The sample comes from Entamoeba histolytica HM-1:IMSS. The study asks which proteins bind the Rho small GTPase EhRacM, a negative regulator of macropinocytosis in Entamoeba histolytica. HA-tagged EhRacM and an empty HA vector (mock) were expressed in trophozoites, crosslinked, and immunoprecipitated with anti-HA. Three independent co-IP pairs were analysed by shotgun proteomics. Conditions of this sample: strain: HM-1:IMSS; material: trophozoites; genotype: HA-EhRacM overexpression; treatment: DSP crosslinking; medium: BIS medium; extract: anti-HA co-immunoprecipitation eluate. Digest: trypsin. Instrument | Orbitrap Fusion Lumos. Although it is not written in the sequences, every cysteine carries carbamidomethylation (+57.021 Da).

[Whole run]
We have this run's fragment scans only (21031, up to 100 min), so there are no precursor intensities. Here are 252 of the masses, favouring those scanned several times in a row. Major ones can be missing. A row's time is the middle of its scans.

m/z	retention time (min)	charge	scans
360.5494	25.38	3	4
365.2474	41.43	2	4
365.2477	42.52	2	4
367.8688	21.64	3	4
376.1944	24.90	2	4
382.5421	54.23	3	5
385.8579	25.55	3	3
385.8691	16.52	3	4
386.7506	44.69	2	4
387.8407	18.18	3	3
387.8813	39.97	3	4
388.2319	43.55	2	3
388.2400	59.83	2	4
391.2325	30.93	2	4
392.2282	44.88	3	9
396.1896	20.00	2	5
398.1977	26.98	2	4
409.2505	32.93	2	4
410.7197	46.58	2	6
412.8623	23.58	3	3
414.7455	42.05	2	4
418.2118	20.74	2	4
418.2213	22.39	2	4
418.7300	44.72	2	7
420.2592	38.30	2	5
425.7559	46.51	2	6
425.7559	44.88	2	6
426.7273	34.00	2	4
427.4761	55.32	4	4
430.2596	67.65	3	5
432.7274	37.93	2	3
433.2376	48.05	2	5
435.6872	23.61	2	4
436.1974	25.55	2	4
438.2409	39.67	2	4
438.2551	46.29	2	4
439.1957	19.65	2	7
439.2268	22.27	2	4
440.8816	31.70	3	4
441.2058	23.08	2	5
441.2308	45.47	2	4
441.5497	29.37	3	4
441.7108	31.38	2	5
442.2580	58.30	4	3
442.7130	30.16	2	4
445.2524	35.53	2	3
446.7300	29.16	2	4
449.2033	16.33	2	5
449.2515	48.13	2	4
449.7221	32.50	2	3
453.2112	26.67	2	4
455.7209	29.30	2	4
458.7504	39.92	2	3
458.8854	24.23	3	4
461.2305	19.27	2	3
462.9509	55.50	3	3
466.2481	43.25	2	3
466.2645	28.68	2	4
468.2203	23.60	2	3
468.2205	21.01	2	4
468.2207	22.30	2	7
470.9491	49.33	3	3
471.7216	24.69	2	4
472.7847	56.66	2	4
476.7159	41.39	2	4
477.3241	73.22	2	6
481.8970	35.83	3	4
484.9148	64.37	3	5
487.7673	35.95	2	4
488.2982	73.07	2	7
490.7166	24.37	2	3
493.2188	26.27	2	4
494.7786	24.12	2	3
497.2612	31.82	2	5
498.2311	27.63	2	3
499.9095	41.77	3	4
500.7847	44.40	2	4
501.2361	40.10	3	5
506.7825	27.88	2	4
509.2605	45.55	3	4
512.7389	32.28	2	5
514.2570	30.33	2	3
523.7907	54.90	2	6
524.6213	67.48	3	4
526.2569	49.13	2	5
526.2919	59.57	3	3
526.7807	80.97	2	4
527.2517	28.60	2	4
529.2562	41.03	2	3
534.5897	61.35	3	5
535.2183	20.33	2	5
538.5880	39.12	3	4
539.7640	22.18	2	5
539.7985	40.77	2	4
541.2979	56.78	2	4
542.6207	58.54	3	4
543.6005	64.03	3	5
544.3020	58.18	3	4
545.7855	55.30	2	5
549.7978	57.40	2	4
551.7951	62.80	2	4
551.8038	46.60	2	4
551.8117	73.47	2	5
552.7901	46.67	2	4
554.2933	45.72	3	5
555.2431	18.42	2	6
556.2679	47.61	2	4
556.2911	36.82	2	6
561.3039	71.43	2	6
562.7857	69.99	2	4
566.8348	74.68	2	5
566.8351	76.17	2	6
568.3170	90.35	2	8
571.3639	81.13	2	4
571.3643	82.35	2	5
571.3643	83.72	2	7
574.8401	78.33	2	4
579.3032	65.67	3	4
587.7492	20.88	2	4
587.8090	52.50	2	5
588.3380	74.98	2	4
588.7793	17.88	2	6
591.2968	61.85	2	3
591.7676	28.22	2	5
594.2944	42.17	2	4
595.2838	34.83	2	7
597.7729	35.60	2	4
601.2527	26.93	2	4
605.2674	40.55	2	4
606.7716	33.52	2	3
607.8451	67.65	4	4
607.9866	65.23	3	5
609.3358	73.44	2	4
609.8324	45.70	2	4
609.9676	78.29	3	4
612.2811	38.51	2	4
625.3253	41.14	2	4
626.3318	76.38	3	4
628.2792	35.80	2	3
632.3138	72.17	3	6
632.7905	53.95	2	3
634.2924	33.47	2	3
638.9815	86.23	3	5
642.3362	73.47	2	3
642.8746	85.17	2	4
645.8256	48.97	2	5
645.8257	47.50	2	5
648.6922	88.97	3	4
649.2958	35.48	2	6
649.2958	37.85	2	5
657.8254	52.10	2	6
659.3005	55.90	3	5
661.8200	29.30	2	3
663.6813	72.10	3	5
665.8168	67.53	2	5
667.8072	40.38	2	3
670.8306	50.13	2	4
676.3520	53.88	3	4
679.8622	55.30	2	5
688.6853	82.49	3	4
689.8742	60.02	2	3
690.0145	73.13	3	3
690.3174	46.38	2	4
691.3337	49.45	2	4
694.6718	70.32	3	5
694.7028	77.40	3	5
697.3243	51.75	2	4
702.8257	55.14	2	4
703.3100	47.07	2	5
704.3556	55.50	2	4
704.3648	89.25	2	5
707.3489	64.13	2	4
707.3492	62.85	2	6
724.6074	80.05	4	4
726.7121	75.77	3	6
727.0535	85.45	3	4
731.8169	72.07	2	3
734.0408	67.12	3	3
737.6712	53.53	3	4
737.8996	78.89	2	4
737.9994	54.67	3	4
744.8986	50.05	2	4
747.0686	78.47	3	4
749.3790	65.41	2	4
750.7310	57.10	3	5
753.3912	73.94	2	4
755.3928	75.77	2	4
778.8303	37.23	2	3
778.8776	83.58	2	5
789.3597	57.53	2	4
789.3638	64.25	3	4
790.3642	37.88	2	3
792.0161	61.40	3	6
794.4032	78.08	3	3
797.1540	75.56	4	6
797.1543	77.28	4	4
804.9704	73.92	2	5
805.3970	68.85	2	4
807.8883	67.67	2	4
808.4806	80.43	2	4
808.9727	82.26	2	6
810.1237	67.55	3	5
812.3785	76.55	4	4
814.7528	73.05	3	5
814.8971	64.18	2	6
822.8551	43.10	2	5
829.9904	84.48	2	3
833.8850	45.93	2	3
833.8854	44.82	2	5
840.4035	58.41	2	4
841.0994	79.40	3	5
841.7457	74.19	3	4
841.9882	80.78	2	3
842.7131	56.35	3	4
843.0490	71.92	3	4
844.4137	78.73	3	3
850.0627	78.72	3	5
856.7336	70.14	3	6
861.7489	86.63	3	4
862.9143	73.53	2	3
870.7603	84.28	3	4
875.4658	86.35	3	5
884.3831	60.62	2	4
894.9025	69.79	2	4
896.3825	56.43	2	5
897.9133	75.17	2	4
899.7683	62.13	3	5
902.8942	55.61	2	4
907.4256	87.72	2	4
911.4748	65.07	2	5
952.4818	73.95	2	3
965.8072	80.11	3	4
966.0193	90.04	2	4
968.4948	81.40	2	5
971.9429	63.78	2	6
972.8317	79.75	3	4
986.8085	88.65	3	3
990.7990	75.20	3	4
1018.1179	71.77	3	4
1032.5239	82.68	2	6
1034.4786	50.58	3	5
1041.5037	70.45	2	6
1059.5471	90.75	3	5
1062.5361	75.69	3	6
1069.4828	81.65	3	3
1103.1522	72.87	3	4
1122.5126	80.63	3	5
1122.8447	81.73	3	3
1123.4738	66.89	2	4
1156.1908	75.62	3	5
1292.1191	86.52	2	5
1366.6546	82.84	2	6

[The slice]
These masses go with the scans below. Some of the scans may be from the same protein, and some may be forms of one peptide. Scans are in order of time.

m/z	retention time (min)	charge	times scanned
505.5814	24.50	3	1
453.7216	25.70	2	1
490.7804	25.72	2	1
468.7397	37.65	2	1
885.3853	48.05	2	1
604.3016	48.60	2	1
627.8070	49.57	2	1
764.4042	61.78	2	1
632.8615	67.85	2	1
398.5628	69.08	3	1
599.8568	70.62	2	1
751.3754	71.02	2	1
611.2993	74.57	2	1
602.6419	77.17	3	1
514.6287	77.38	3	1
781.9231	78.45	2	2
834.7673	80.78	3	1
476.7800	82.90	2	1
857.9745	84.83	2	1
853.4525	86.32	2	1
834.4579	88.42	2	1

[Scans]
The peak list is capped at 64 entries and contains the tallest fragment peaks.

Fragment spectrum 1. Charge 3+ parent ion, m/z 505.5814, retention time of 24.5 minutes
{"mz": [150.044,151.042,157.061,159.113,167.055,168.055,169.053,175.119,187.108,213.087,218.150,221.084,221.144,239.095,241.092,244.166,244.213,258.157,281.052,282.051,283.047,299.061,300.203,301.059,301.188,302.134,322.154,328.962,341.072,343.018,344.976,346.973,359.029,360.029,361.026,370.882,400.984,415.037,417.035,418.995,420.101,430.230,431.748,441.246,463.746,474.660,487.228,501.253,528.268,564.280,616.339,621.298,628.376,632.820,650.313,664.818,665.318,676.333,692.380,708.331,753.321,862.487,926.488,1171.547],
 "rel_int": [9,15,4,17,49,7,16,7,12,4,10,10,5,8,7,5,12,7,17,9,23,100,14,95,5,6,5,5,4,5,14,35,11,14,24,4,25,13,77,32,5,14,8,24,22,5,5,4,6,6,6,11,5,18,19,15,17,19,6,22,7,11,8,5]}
Ions assigned:
159.113,a2
175.119,y1
187.108,b2
258.157,y2-CH4SO
322.154,y2
431.748,y7-CH4SO++
463.746,y7++
528.268,y8++
564.280,y4
621.298,y10++
628.376,y5-CH4SO
632.820,y11-CH4SO++
664.818,y11++
665.318,y11++ isotope
676.333,y12-CH4SO++
692.380,y5
708.331,y12++
862.487,y7-CH4SO
926.488,y7
First choice: VSSADEPHKLEM(+15.99)R, 90%
Source protein: Protein kinase, putative (EHI_158590, C4M7G3)

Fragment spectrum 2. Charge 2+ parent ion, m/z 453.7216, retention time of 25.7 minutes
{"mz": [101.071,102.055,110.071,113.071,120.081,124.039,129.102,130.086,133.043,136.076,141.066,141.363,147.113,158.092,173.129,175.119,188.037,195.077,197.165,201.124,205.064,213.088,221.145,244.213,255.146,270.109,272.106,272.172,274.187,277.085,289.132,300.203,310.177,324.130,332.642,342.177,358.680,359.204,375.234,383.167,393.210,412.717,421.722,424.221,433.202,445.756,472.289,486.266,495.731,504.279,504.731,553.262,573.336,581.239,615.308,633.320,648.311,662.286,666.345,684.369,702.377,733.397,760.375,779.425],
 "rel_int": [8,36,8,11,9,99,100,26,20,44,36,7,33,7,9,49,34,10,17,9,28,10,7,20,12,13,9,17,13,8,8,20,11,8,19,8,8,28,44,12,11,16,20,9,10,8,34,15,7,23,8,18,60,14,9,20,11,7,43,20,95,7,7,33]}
Ions assigned:
102.055,imm(E)
141.066,b2-CH4SO
158.092,y1-NH3
175.119,y1
205.064,b2
255.146,y2-NH3
270.109,b3-CH4SO
272.172,y2
342.177,y3-NH3
359.204,y3
421.722,precursor-CH4SO++
472.289,y4
573.336,y5
684.369,y6-H2O
702.377,y6
First choice: GM(+15.99)ETLSPR, 99%
Source protein: Protein kinase, putative (EHI_158590, C4M7G3)
Looks chimeric with: KIIENYK (2+), giving y1 147.113, y2 310.177, y3 424.221, y4 553.262, y5 666.345, y6 779.425

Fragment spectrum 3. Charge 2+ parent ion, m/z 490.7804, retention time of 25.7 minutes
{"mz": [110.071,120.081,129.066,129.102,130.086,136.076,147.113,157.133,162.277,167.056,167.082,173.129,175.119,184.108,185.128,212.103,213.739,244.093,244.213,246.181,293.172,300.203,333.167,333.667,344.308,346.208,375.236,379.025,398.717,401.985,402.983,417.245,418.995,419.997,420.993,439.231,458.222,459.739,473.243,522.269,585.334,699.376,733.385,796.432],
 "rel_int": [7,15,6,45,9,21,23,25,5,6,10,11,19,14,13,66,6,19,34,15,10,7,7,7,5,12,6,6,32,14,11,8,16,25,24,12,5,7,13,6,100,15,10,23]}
Ions assigned:
129.102,y1-H2O
130.086,y1-NH3
147.113,y1
157.133,a2
185.128,b2
293.172,y6++
346.208,y3
398.717,y8++
417.245,y4
439.231,int. PAAAQ
522.269,int. PNPAAA
585.334,y6
699.376,y7
796.432,y8
First choice: IAPNPAAAQK, 99%
Source protein: Protein kinase, putative (EHI_158590, C4M7G3)

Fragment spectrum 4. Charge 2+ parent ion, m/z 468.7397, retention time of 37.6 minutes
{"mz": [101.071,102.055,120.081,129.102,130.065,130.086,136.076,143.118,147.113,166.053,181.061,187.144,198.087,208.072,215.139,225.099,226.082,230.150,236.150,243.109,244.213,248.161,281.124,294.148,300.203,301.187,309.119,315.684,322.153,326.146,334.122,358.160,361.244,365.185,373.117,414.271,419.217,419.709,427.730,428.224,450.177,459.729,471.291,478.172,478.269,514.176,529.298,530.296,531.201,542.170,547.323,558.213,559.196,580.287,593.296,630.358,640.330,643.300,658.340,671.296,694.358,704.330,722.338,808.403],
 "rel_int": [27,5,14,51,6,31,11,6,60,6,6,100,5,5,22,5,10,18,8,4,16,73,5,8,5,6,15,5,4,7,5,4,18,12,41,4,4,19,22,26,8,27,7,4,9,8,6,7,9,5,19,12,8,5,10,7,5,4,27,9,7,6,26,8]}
Ions assigned:
102.055,imm(E)
129.102,y1-H2O
130.086,y1-NH3
147.113,y1
187.144,a2
215.139,b2
230.150,y2-CH4SO
294.148,y2
301.187,y3-CH4SO
358.160,int. LED
365.185,y3
414.271,y4-CH4SO
459.729,precursor-H2O++
478.269,y4
529.298,y5-CH4SO
593.296,y5
658.340,y6-CH4SO
704.330,y6-H2O
722.338,y6
First choice: TLEDIAM(+15.99)K, 99%
Source protein: Protein kinase, putative (EHI_158590, C4M7G3)

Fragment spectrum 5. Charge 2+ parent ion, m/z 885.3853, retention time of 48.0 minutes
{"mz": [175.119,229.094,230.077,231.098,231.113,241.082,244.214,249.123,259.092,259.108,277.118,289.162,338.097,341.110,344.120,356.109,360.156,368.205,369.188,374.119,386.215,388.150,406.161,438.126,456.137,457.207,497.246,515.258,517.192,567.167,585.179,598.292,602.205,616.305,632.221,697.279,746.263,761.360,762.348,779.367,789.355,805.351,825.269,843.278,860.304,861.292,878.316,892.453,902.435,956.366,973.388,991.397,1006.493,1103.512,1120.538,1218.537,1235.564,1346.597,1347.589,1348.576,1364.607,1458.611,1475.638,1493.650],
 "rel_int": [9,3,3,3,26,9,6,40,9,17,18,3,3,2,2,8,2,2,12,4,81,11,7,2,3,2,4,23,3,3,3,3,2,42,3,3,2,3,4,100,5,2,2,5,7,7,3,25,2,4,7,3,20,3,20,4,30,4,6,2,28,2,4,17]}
Ions assigned:
175.119,y1
229.094,int. NN
230.077,int. DN
231.098,int. TE
241.082,int. EE-H2O
249.123,a2
259.092,int. EE
259.108,b2-H2O
277.118,b2
289.162,y2
344.120,int. DNN
356.109,int. EED-H2O
368.205,y3-H2O
369.188,y3-NH3
374.119,int. EED
386.215,y3
388.150,b3-H2O
406.161,b3
457.207,int. DNNI
497.246,y4-H2O
515.258,y4
517.192,b4-H2O
598.292,y5-H2O
616.305,y5
632.221,b5-H2O
746.263,b6-H2O
761.360,y6-H2O
762.348,y6-NH3
779.367,y6
860.304,b7-H2O
861.292,b7-NH3
878.316,b7
892.453,y7
973.388,b8-H2O
991.397,b8
1006.493,y8
1103.512,y9-NH3
1120.538,y9
1218.537,y10-NH3
1235.564,y10
1346.597,y11-H2O
1347.589,y11-NH3
1364.607,y11
1475.638,y12-H2O
1493.650,y12
First choice: EFEEDNNIYTEPNR, 99%
Source protein: Protein kinase, putative (EHI_158590, C4M7G3)

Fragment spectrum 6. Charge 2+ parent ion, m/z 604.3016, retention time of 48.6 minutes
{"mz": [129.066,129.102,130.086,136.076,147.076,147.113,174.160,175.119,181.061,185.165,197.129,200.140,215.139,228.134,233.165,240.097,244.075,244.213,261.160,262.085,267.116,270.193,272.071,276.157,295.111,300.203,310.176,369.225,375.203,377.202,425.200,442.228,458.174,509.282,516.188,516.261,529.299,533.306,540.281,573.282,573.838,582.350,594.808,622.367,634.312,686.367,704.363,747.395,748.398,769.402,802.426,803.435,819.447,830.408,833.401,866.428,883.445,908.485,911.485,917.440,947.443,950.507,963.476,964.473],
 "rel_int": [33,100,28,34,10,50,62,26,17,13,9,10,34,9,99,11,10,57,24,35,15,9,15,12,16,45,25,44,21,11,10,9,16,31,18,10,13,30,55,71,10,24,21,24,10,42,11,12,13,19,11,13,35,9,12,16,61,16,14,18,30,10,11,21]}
Ions assigned:
175.119,y1
233.165,a2
261.160,b2
369.225,y3
375.203,b3
509.282,y5-CH4SO
516.261,y4
573.282,y5
622.367,y6-CH4SO
686.367,y6
769.402,y7-CH4SO
833.401,y7
883.445,y8-CH4SO
947.443,y8
First choice: FINM(+15.99)LGM(+15.99)PPR, 99%
Source protein: Protein kinase, putative (EHI_158590, C4M7G3)

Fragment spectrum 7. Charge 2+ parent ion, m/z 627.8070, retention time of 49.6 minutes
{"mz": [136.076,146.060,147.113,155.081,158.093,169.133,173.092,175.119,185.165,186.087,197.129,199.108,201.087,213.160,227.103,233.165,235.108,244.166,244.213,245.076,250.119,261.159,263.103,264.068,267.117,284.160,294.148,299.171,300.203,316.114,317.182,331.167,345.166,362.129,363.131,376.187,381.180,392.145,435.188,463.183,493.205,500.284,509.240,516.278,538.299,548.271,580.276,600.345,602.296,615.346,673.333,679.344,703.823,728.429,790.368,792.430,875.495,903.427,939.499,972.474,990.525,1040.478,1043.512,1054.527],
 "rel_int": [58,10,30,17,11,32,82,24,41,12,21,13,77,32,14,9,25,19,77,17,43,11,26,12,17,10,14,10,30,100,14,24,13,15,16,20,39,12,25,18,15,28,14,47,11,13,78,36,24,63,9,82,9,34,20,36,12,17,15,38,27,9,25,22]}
Ions assigned:
147.113,y1
173.092,a2
201.087,b2
294.148,y2
299.171,int. VAQ
316.114,b3
317.182,y3-CH4SO
331.167,y6-H2O++
363.131,int. QSM(+15.99)
376.187,int. DFL
381.180,y3
392.145,int. EDF
435.188,a4
463.183,b4
509.240,y4
516.278,y5-CH4SO
580.276,y5
615.346,y6-CH4SO
679.344,y6
728.429,y7-CH4SO
792.430,y7
875.495,y8-CH4SO
939.499,y8
990.525,y9-CH4SO
1054.527,y9
First choice: AEDFLVAQSM(+15.99)K, 99%
Source protein: Protein kinase, putative (EHI_158590, C4M7G3)

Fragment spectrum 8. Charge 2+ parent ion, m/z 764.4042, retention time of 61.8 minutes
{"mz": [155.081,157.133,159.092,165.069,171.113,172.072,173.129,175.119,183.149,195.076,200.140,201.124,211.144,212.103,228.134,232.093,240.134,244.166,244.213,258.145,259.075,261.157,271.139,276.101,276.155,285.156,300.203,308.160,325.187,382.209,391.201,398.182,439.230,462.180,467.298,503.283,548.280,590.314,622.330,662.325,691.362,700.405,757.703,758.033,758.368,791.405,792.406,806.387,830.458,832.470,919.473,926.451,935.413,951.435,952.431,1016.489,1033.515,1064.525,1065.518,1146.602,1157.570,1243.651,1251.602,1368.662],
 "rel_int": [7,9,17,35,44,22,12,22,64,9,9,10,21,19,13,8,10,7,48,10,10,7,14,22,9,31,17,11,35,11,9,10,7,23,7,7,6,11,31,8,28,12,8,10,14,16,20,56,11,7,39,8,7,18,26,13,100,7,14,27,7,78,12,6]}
Ions assigned:
171.113,b2
183.149,int. PI-CO
200.140,int. IN-CO
211.144,int. PI
212.103,int. NP
228.134,int. IN
258.145,y2-H2O
276.155,y2
285.156,b3
325.187,int. INP
382.209,b4
439.230,int. NPIN
503.283,y4
590.314,y5
622.330,y11++
691.362,y6
806.387,y7
919.473,y8
1016.489,y9-NH3
1033.515,y9
1146.602,y10
1243.651,y11
First choice: GINPINIDTSNLEK, 99%
Source protein: AIG1 family protein, putative (EHI_119040, C4M4X3)

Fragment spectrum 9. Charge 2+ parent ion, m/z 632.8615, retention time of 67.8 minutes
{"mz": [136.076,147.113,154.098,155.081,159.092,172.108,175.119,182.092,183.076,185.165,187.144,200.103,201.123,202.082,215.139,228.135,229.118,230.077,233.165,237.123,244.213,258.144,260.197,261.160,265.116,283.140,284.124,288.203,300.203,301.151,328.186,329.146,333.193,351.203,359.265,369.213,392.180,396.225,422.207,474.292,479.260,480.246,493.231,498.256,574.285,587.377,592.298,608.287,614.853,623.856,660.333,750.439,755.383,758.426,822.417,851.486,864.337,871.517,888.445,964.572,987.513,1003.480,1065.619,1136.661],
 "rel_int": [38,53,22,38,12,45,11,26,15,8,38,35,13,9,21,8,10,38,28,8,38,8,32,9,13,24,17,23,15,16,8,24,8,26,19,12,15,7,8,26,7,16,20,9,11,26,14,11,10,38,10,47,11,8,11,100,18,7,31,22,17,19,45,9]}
Ions assigned:
136.076,imm(Y)
147.113,y1
172.108,a2
182.092,b2-H2O
183.076,b2-NH3
187.144,int. TI-CO
200.103,b2
201.123,int. ID-CO
215.139,int. TI
229.118,int. ID
237.123,int. TY-CO
260.197,y2
265.116,int. TY
283.140,b3-H2O
284.124,b3-NH3
301.151,b3
328.186,int. IDV
359.265,y3
392.180,int. YID
396.225,b4-H2O
474.292,y4
493.231,int. TYID
498.256,b5-NH3
587.377,y5
623.856,precursor-H2O++
660.333,b6-H2O
750.439,y6
851.486,y7
888.445,b8-H2O
964.572,y8
987.513,b9-H2O
1065.619,y9
1136.661,y10
First choice: QATITYIDVLK, 99%
Source protein: Protein kinase, putative (EHI_158590, C4M7G3)
Looks chimeric with: NDVLTLWM(+15.99)QK (2+), giving b2 230.077, b3 329.146, y3 422.207, y4 608.287, y6 822.417

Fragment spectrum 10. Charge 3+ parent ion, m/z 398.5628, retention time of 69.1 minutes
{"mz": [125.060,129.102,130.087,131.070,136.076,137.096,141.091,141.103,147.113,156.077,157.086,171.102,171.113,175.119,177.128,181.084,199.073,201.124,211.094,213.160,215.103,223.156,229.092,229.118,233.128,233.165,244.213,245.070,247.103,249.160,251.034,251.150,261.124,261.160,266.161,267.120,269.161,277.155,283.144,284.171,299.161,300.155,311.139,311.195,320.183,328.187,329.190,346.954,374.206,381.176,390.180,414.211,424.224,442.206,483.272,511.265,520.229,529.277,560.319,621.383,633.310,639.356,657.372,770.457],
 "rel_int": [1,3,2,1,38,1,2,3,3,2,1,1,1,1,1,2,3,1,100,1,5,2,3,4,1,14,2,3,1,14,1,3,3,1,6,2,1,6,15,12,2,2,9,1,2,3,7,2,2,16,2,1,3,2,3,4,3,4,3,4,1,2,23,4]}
Ions assigned:
129.102,y1-H2O
130.087,y1-NH3
136.076,imm(Y)
147.113,y1
249.160,a2
266.161,y2-H2O
277.155,b2
284.171,y2
329.190,y5++
374.206,int. IPY
414.211,int. YLH
424.224,b3
511.265,int. PYLH
560.319,y4
657.372,y5
770.457,y6
First choice: LYFIPYLHK, 99%
Source protein: Wntless-like transmembrane domain-containing protein (EHI_056400, C4M6Z0)

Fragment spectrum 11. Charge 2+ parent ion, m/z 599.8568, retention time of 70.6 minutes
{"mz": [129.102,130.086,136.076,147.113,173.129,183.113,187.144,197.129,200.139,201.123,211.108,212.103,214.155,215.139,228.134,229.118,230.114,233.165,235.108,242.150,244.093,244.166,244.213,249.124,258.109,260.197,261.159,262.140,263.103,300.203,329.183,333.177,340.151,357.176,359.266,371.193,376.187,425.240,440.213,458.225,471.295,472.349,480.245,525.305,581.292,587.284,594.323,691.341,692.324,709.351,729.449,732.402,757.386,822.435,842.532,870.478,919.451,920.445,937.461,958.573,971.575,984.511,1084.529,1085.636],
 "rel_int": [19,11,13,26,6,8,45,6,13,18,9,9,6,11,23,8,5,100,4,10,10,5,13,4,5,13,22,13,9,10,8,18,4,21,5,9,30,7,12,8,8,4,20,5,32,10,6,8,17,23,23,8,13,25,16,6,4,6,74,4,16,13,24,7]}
Ions assigned:
129.102,y1-H2O
130.086,y1-NH3
147.113,y1
200.139,a2
211.108,b2-NH3
228.134,b2
260.197,y2
329.183,a3
340.151,b3-NH3
357.176,b3
359.266,y3
371.193,int. LEQ
472.349,y4
581.292,b5-H2O
709.351,b6-H2O
729.449,y6
822.435,b7-H2O
842.532,y7
971.575,y8
First choice: INELEQLVLK, 99%
Source protein: Uncharacterized protein (EHI_104760, C4LZ84)
Looks chimeric with: LFDIQTFADK (2+), giving b2 261.159, y2 262.140, y3 333.177, b3 376.187, y4 480.245, y8 937.461, y9 1084.529

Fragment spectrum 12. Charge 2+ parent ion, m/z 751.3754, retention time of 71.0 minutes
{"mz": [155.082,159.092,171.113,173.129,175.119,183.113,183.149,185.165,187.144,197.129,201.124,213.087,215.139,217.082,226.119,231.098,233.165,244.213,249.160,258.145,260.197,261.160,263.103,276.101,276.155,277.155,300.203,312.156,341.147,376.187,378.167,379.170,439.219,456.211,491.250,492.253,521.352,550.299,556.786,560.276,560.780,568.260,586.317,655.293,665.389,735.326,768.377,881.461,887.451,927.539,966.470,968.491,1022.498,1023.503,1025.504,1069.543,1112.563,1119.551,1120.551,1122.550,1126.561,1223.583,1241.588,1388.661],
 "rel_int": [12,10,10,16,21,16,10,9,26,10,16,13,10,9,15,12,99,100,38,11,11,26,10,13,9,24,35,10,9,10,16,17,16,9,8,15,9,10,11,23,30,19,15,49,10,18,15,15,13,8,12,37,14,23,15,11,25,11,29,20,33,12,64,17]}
Ions assigned:
233.165,a2
258.145,y2-H2O
261.160,b2
276.155,y2
376.187,b3
439.219,y3
568.260,y4
655.293,y5
768.377,y6
881.461,y7
968.491,y8
1069.543,y9
1126.561,y10
1223.583,y11-H2O
1241.588,y11
1388.661,y12
First choice: LFDGTSLISEYEK, 99%
Source protein: Thioredoxin, putative (EHI_105860, C4M9H2)

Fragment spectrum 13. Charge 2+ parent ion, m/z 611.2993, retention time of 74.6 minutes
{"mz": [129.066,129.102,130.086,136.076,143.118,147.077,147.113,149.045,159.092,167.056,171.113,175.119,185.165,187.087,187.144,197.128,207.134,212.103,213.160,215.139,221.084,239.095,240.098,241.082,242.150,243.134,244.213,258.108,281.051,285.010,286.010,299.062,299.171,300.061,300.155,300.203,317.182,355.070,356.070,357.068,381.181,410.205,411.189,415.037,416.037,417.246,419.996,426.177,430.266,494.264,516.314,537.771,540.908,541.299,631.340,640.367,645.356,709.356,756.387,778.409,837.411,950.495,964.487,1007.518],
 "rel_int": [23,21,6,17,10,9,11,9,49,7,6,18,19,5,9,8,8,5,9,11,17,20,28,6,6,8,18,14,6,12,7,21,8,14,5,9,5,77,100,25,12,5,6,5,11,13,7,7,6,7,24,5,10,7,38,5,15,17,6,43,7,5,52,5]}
Ions assigned:
159.092,imm(W)
175.119,y1
240.098,b2-H2O
241.082,b2-NH3
258.108,b2
417.246,y3
426.177,b3-H2O
516.314,y4
537.771,y8-H2O++
631.340,y5
778.409,y6
964.487,y7
First choice: EQWFDVLER, 99%
Source protein: Spatacsin C-terminal domain-containing protein (EHI_141850, C4LW31)

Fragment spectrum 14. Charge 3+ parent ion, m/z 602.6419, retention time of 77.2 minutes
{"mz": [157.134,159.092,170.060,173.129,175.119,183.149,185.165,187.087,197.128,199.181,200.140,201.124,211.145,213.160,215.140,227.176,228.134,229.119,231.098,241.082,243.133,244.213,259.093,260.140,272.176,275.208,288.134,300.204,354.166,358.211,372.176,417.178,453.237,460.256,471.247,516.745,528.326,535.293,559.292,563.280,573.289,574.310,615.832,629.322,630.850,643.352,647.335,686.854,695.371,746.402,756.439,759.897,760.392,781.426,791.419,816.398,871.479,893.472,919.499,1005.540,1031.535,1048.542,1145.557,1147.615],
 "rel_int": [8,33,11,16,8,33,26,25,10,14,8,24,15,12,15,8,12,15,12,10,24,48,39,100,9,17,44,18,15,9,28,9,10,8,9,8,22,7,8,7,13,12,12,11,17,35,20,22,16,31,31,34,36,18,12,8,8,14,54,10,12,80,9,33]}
Ions assigned:
159.092,imm(W)
185.165,int. LV-CO
201.124,int. VE-CO
213.160,int. LV
215.140,int. EL-CO
229.119,int. VE
231.098,int. EE-CO
241.082,int. EE-H2O
243.133,int. EL
259.093,int. EE
260.140,a2
288.134,b2
354.166,int. EEL-H2O
372.176,int. EEL
417.178,b3
460.256,y7++
471.247,int. EELV
528.326,y4
574.310,y9++
630.850,y10++
643.352,y5
686.854,y11-NH3++
695.371,y11++
756.439,y6
759.897,y12++
760.392,y12++ isotope
919.499,y7
1048.542,y8
1145.557,b9-H2O
1147.615,y9
First choice: TWEELVEYIDRPQK, 99%
Source protein: Spatacsin C-terminal domain-containing protein (EHI_141850, C4LW31)

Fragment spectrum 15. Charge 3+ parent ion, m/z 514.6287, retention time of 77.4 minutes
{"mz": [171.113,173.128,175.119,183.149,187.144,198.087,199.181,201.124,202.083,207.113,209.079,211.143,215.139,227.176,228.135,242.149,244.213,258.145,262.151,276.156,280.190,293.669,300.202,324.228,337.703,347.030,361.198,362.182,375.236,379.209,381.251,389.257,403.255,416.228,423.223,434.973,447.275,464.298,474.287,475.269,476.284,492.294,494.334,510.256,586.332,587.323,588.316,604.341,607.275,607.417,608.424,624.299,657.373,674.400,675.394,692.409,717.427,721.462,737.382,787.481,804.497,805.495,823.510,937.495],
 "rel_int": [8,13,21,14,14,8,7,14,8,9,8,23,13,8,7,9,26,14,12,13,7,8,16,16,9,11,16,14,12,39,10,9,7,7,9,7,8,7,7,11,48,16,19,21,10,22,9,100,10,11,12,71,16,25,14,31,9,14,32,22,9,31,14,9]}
Ions assigned:
173.128,int. IS-CO
199.181,int. II-CO
201.124,int. IS
202.083,int. NS
227.176,int. II
228.135,int. IN
242.149,b2
258.145,y2-H2O
276.156,y2
337.703,b6-H2O++
361.198,b3-H2O
362.182,b3-NH3
379.209,b3
403.255,b7++
423.223,y3
464.298,a4
474.287,b4-H2O
475.269,b4-NH3
492.294,b4
510.256,y4
607.275,y5-NH3
624.299,y5
674.400,b6-H2O
692.409,b6
737.382,y6
787.481,b7-H2O
805.495,b7
937.495,y8
First choice: QLHIISLINSFEK, 99%
Source protein: Spatacsin C-terminal domain-containing protein (EHI_141850, C4LW31)
Looks chimeric with: IPIIGINTLQTISR (3+), giving y1 175.119, b2 211.143, y2 262.151, b3 324.228, y3 375.236, y4 476.284, b5 494.334, y5 604.341, b6 607.417, y6 717.427, b7 721.462

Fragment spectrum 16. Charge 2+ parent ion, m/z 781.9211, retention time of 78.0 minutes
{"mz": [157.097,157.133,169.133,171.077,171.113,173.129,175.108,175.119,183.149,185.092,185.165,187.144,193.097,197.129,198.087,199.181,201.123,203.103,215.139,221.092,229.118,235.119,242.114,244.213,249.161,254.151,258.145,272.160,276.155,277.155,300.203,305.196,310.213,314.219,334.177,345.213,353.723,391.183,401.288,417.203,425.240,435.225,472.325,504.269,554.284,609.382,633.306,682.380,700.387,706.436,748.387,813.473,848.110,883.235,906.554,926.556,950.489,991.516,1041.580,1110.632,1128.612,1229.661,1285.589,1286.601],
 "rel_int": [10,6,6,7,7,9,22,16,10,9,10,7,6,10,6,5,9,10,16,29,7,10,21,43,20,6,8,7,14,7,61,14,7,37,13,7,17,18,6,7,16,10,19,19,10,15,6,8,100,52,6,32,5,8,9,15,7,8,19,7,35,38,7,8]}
Ions assigned:
193.097,a2
221.092,b2
254.151,int. GIT-H2O
258.145,y2-H2O
272.160,int. GIT
276.155,y2
310.213,int. LPV
334.177,b3
391.183,y3
425.240,int. PVLD
435.225,b4
504.269,y4
554.284,int. PVLDE
682.380,y6-H2O
700.387,y6
813.473,y7
926.556,y8
1041.580,y9
1128.612,y10
1229.661,y11
First choice: YGITSDILPVLDEK, 99%
Source protein: Spatacsin C-terminal domain-containing protein (EHI_141850, C4LW31)
Looks chimeric with: LYDGYGFIEDLEK (2+), giving b2 277.155, y5 633.306, y8 950.489, y11 1285.589, b11 1286.601

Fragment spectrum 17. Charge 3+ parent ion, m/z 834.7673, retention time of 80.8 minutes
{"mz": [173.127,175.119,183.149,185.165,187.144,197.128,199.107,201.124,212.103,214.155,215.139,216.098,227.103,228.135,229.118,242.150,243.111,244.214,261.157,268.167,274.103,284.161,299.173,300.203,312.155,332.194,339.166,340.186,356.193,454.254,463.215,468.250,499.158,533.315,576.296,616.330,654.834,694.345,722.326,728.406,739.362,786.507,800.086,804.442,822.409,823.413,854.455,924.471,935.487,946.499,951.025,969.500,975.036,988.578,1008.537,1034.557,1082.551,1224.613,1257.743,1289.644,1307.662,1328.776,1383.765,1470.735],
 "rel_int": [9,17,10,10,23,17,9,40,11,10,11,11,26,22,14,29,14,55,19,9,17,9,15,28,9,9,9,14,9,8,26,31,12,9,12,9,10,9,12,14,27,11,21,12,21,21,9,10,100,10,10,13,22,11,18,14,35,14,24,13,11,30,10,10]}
Ions assigned:
201.124,a2
229.118,b2
261.157,y2
274.103,int. GDT
339.166,b3-H2O
463.215,y4
468.250,b8++
576.296,y5
694.345,b6
722.326,y6-NH3
739.362,y6
822.409,b7
823.413,b7 isotope
935.487,b8
1034.557,b9
1082.551,y9
1289.644,b12-H2O
1307.662,b12
First choice: IDQHSIQLVGDTIFPVYISDNK, 99%
Source protein: Spatacsin C-terminal domain-containing protein (EHI_141850, C4LW31)

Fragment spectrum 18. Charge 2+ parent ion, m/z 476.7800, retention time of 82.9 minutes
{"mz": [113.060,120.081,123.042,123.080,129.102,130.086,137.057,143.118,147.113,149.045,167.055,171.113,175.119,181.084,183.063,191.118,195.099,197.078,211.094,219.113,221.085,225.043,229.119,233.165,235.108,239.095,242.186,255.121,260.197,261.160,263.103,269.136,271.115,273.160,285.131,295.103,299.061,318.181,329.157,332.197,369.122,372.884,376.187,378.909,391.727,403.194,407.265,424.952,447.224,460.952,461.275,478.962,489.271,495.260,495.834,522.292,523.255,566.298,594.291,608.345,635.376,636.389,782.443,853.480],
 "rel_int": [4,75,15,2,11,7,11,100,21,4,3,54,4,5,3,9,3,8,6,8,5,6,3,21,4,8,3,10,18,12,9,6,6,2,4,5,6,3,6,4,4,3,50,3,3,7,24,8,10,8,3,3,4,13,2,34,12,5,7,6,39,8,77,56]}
Ions assigned:
120.081,imm(F)
129.102,y1-H2O
130.086,y1-NH3
143.118,a2
147.113,y1
171.113,b2
191.118,int. AF-CO
219.113,int. AF
229.119,int. LD
233.165,int. FL-CO
235.108,int. DF-CO
242.186,y2-H2O
260.197,y2
261.160,int. FL
263.103,int. DF
318.181,b3
332.197,int. AFL
376.187,int. FLD
391.727,y6++
407.265,y3
447.224,int. AFLD
489.271,int. LDFL
522.292,y4
523.255,int. FLDF
635.376,y5
782.443,y6
853.480,y7
First choice: VAFLDFLK, 99%
Source protein: Protein kinase, putative (EHI_158590, C4M7G3)

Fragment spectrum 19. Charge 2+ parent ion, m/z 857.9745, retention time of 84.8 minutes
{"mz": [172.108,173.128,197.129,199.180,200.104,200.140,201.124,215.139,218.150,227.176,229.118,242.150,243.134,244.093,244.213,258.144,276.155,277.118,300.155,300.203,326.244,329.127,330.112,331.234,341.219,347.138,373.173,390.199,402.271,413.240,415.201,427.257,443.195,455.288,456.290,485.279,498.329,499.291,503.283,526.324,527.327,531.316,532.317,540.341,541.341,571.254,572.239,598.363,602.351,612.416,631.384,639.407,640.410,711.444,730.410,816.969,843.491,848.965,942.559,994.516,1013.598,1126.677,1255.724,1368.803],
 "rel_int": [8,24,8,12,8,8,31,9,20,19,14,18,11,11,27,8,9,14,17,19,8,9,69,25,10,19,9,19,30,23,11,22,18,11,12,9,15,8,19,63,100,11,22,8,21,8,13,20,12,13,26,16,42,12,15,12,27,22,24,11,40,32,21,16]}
Ions assigned:
172.108,a2
200.104,b2
258.144,y2-H2O
276.155,y2
329.127,b3-H2O
330.112,b3-NH3
341.219,int. VLQ
347.138,b3
373.173,y3-NH3
390.199,y3
413.240,y7-H2O++
427.257,int. LEIA
443.195,b4-NH3
503.283,y4
571.254,b5-H2O
572.239,b5-NH3
602.351,y5
730.410,y6
843.491,y7
848.965,precursor-H2O++
942.559,y8
1013.598,y9
1126.677,y10
1255.724,y11
1368.803,y12
First choice: QAM(+15.99)LEIAVLQVLNEK, 99%
Source protein: Protein kinase, putative (EHI_158590, C4M7G3)

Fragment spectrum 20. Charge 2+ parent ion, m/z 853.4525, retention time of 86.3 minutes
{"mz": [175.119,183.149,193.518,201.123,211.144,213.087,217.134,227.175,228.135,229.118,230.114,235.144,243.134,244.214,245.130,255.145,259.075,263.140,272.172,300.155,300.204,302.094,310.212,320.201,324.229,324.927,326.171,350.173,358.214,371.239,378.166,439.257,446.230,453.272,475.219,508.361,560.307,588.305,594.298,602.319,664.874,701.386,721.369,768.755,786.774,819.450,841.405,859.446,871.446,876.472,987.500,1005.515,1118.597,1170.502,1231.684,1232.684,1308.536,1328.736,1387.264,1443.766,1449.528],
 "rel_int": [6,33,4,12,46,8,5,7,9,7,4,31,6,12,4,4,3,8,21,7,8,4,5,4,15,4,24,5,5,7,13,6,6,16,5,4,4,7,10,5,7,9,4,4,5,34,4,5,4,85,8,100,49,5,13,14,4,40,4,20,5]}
Ions assigned:
175.119,y1
183.149,int. PL-CO
211.144,int. PL
213.087,int. DP
227.175,int. LI
235.144,a2
243.134,int. IE
245.130,b2-H2O
255.145,y2-NH3
263.140,b2
272.172,y2
300.155,int. IEG
324.229,int. PLI
326.171,int. DPL
350.173,a3
371.239,y3
378.166,b3
439.257,int. DPLI
453.272,int. PLIE
475.219,b4
560.307,a5
588.305,b5
664.874,y12++
701.386,b6
819.450,y7
859.446,y8-NH3
876.472,y8
987.500,y9-H2O
1005.515,y9
1118.597,y10
1231.684,y11
1232.684,y11 isotope
1328.736,y12
1443.766,y13
First choice: VYDPLIEGPFGFVPR, 99%
Source protein: Spatacsin C-terminal domain-containing protein (EHI_141850, C4LW31)

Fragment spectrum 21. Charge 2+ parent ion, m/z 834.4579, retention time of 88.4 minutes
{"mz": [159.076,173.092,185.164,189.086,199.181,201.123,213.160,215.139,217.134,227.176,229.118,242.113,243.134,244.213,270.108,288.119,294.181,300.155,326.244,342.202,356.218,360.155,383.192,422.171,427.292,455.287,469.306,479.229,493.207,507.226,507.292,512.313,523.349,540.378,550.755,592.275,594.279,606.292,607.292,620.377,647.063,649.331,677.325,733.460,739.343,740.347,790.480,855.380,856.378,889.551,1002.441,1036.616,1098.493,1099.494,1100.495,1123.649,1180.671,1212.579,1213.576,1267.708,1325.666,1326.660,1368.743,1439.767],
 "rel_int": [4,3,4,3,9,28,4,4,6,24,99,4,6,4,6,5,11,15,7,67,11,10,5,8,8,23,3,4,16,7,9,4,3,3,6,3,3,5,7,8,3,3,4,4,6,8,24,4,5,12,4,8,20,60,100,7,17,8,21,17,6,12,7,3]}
Ions assigned:
201.123,a2
229.118,b2
270.108,int. DAT-H2O
288.119,int. DAT
294.181,y2
300.155,b3
383.192,b4-H2O
507.292,y4
620.377,y5
733.460,y6
790.480,y7
889.551,y8
1036.616,y9
1123.649,y10
1180.671,y11
1267.708,y12
1368.743,y13
First choice: IDATSGSFVGLLNVFK, 99%
Source protein: Uncharacterized protein (EHI_104760, C4LZ84)

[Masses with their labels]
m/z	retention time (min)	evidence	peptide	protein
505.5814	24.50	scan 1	VSSADEPHKLEM(+15.99)R	Protein kinase, putative (C4M7G3)
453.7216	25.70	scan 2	GM(+15.99)ETLSPR	Protein kinase, putative (C4M7G3)
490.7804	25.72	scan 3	IAPNPAAAQK	Protein kinase, putative (C4M7G3)
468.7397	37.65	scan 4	TLEDIAM(+15.99)K	Protein kinase, putative (C4M7G3)
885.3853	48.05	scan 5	EFEEDNNIYTEPNR	Protein kinase, putative (C4M7G3)
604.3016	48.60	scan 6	FINM(+15.99)LGM(+15.99)PPR	Protein kinase, putative (C4M7G3)
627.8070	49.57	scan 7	AEDFLVAQSM(+15.99)K	Protein kinase, putative (C4M7G3)
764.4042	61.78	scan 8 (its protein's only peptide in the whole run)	GINPINIDTSNLEK	AIG1 family protein, putative (C4M4X3) (rests on one peptide)
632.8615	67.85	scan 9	QATITYIDVLK	Protein kinase, putative (C4M7G3)
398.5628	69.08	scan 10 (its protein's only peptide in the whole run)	LYFIPYLHK	Wntless-like transmembrane domain-containing protein (C4M6Z0) (rests on one peptide)
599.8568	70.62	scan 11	INELEQLVLK	Uncharacterized protein (C4LZ84)
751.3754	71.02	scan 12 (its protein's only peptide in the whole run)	LFDGTSLISEYEK	Thioredoxin, putative (C4M9H2) (rests on one peptide)
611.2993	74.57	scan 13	EQWFDVLER	Spatacsin C-terminal domain-containing protein (C4LW31)
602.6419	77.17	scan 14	TWEELVEYIDRPQK	Spatacsin C-terminal domain-containing protein (C4LW31)
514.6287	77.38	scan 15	QLHIISLINSFEK	Spatacsin C-terminal domain-containing protein (C4LW31)
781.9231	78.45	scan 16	YGITSDILPVLDEK	Spatacsin C-terminal domain-containing protein (C4LW31)
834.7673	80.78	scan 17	IDQHSIQLVGDTIFPVYISDNK	Spatacsin C-terminal domain-containing protein (C4LW31)
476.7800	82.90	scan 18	VAFLDFLK	Protein kinase, putative (C4M7G3)
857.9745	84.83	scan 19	QAM(+15.99)LEIAVLQVLNEK	Protein kinase, putative (C4M7G3)
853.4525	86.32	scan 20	VYDPLIEGPFGFVPR	Spatacsin C-terminal domain-containing protein (C4LW31)
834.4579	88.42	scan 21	IDATSGSFVGLLNVFK	Uncharacterized protein (C4LZ84)

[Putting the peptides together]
- Scans 1, 2, 3, 4, 5, 6, 7, 9, 18 and 19: 10 peptides of Protein kinase, putative (EHI_158590, C4M7G3). These scans cover residues 51-61, 163-177, 335-344, 379-392, 399-406, 411-431, 489-498 and 608-626 of its 675 residues.
- Scans 11 and 21: 2 peptides of Uncharacterized protein (EHI_104760, C4LZ84). These scans cover residues 12-21 and 196-211 of its 342 residues.
- Scans 13, 14, 15, 16, 17 and 20: 6 peptides of Spatacsin C-terminal domain-containing protein (EHI_141850, C4LW31). These scans cover residues 37-49, 255-276, 584-597, 845-859, 1321-1329 and 1854-1867 of its 1939 residues.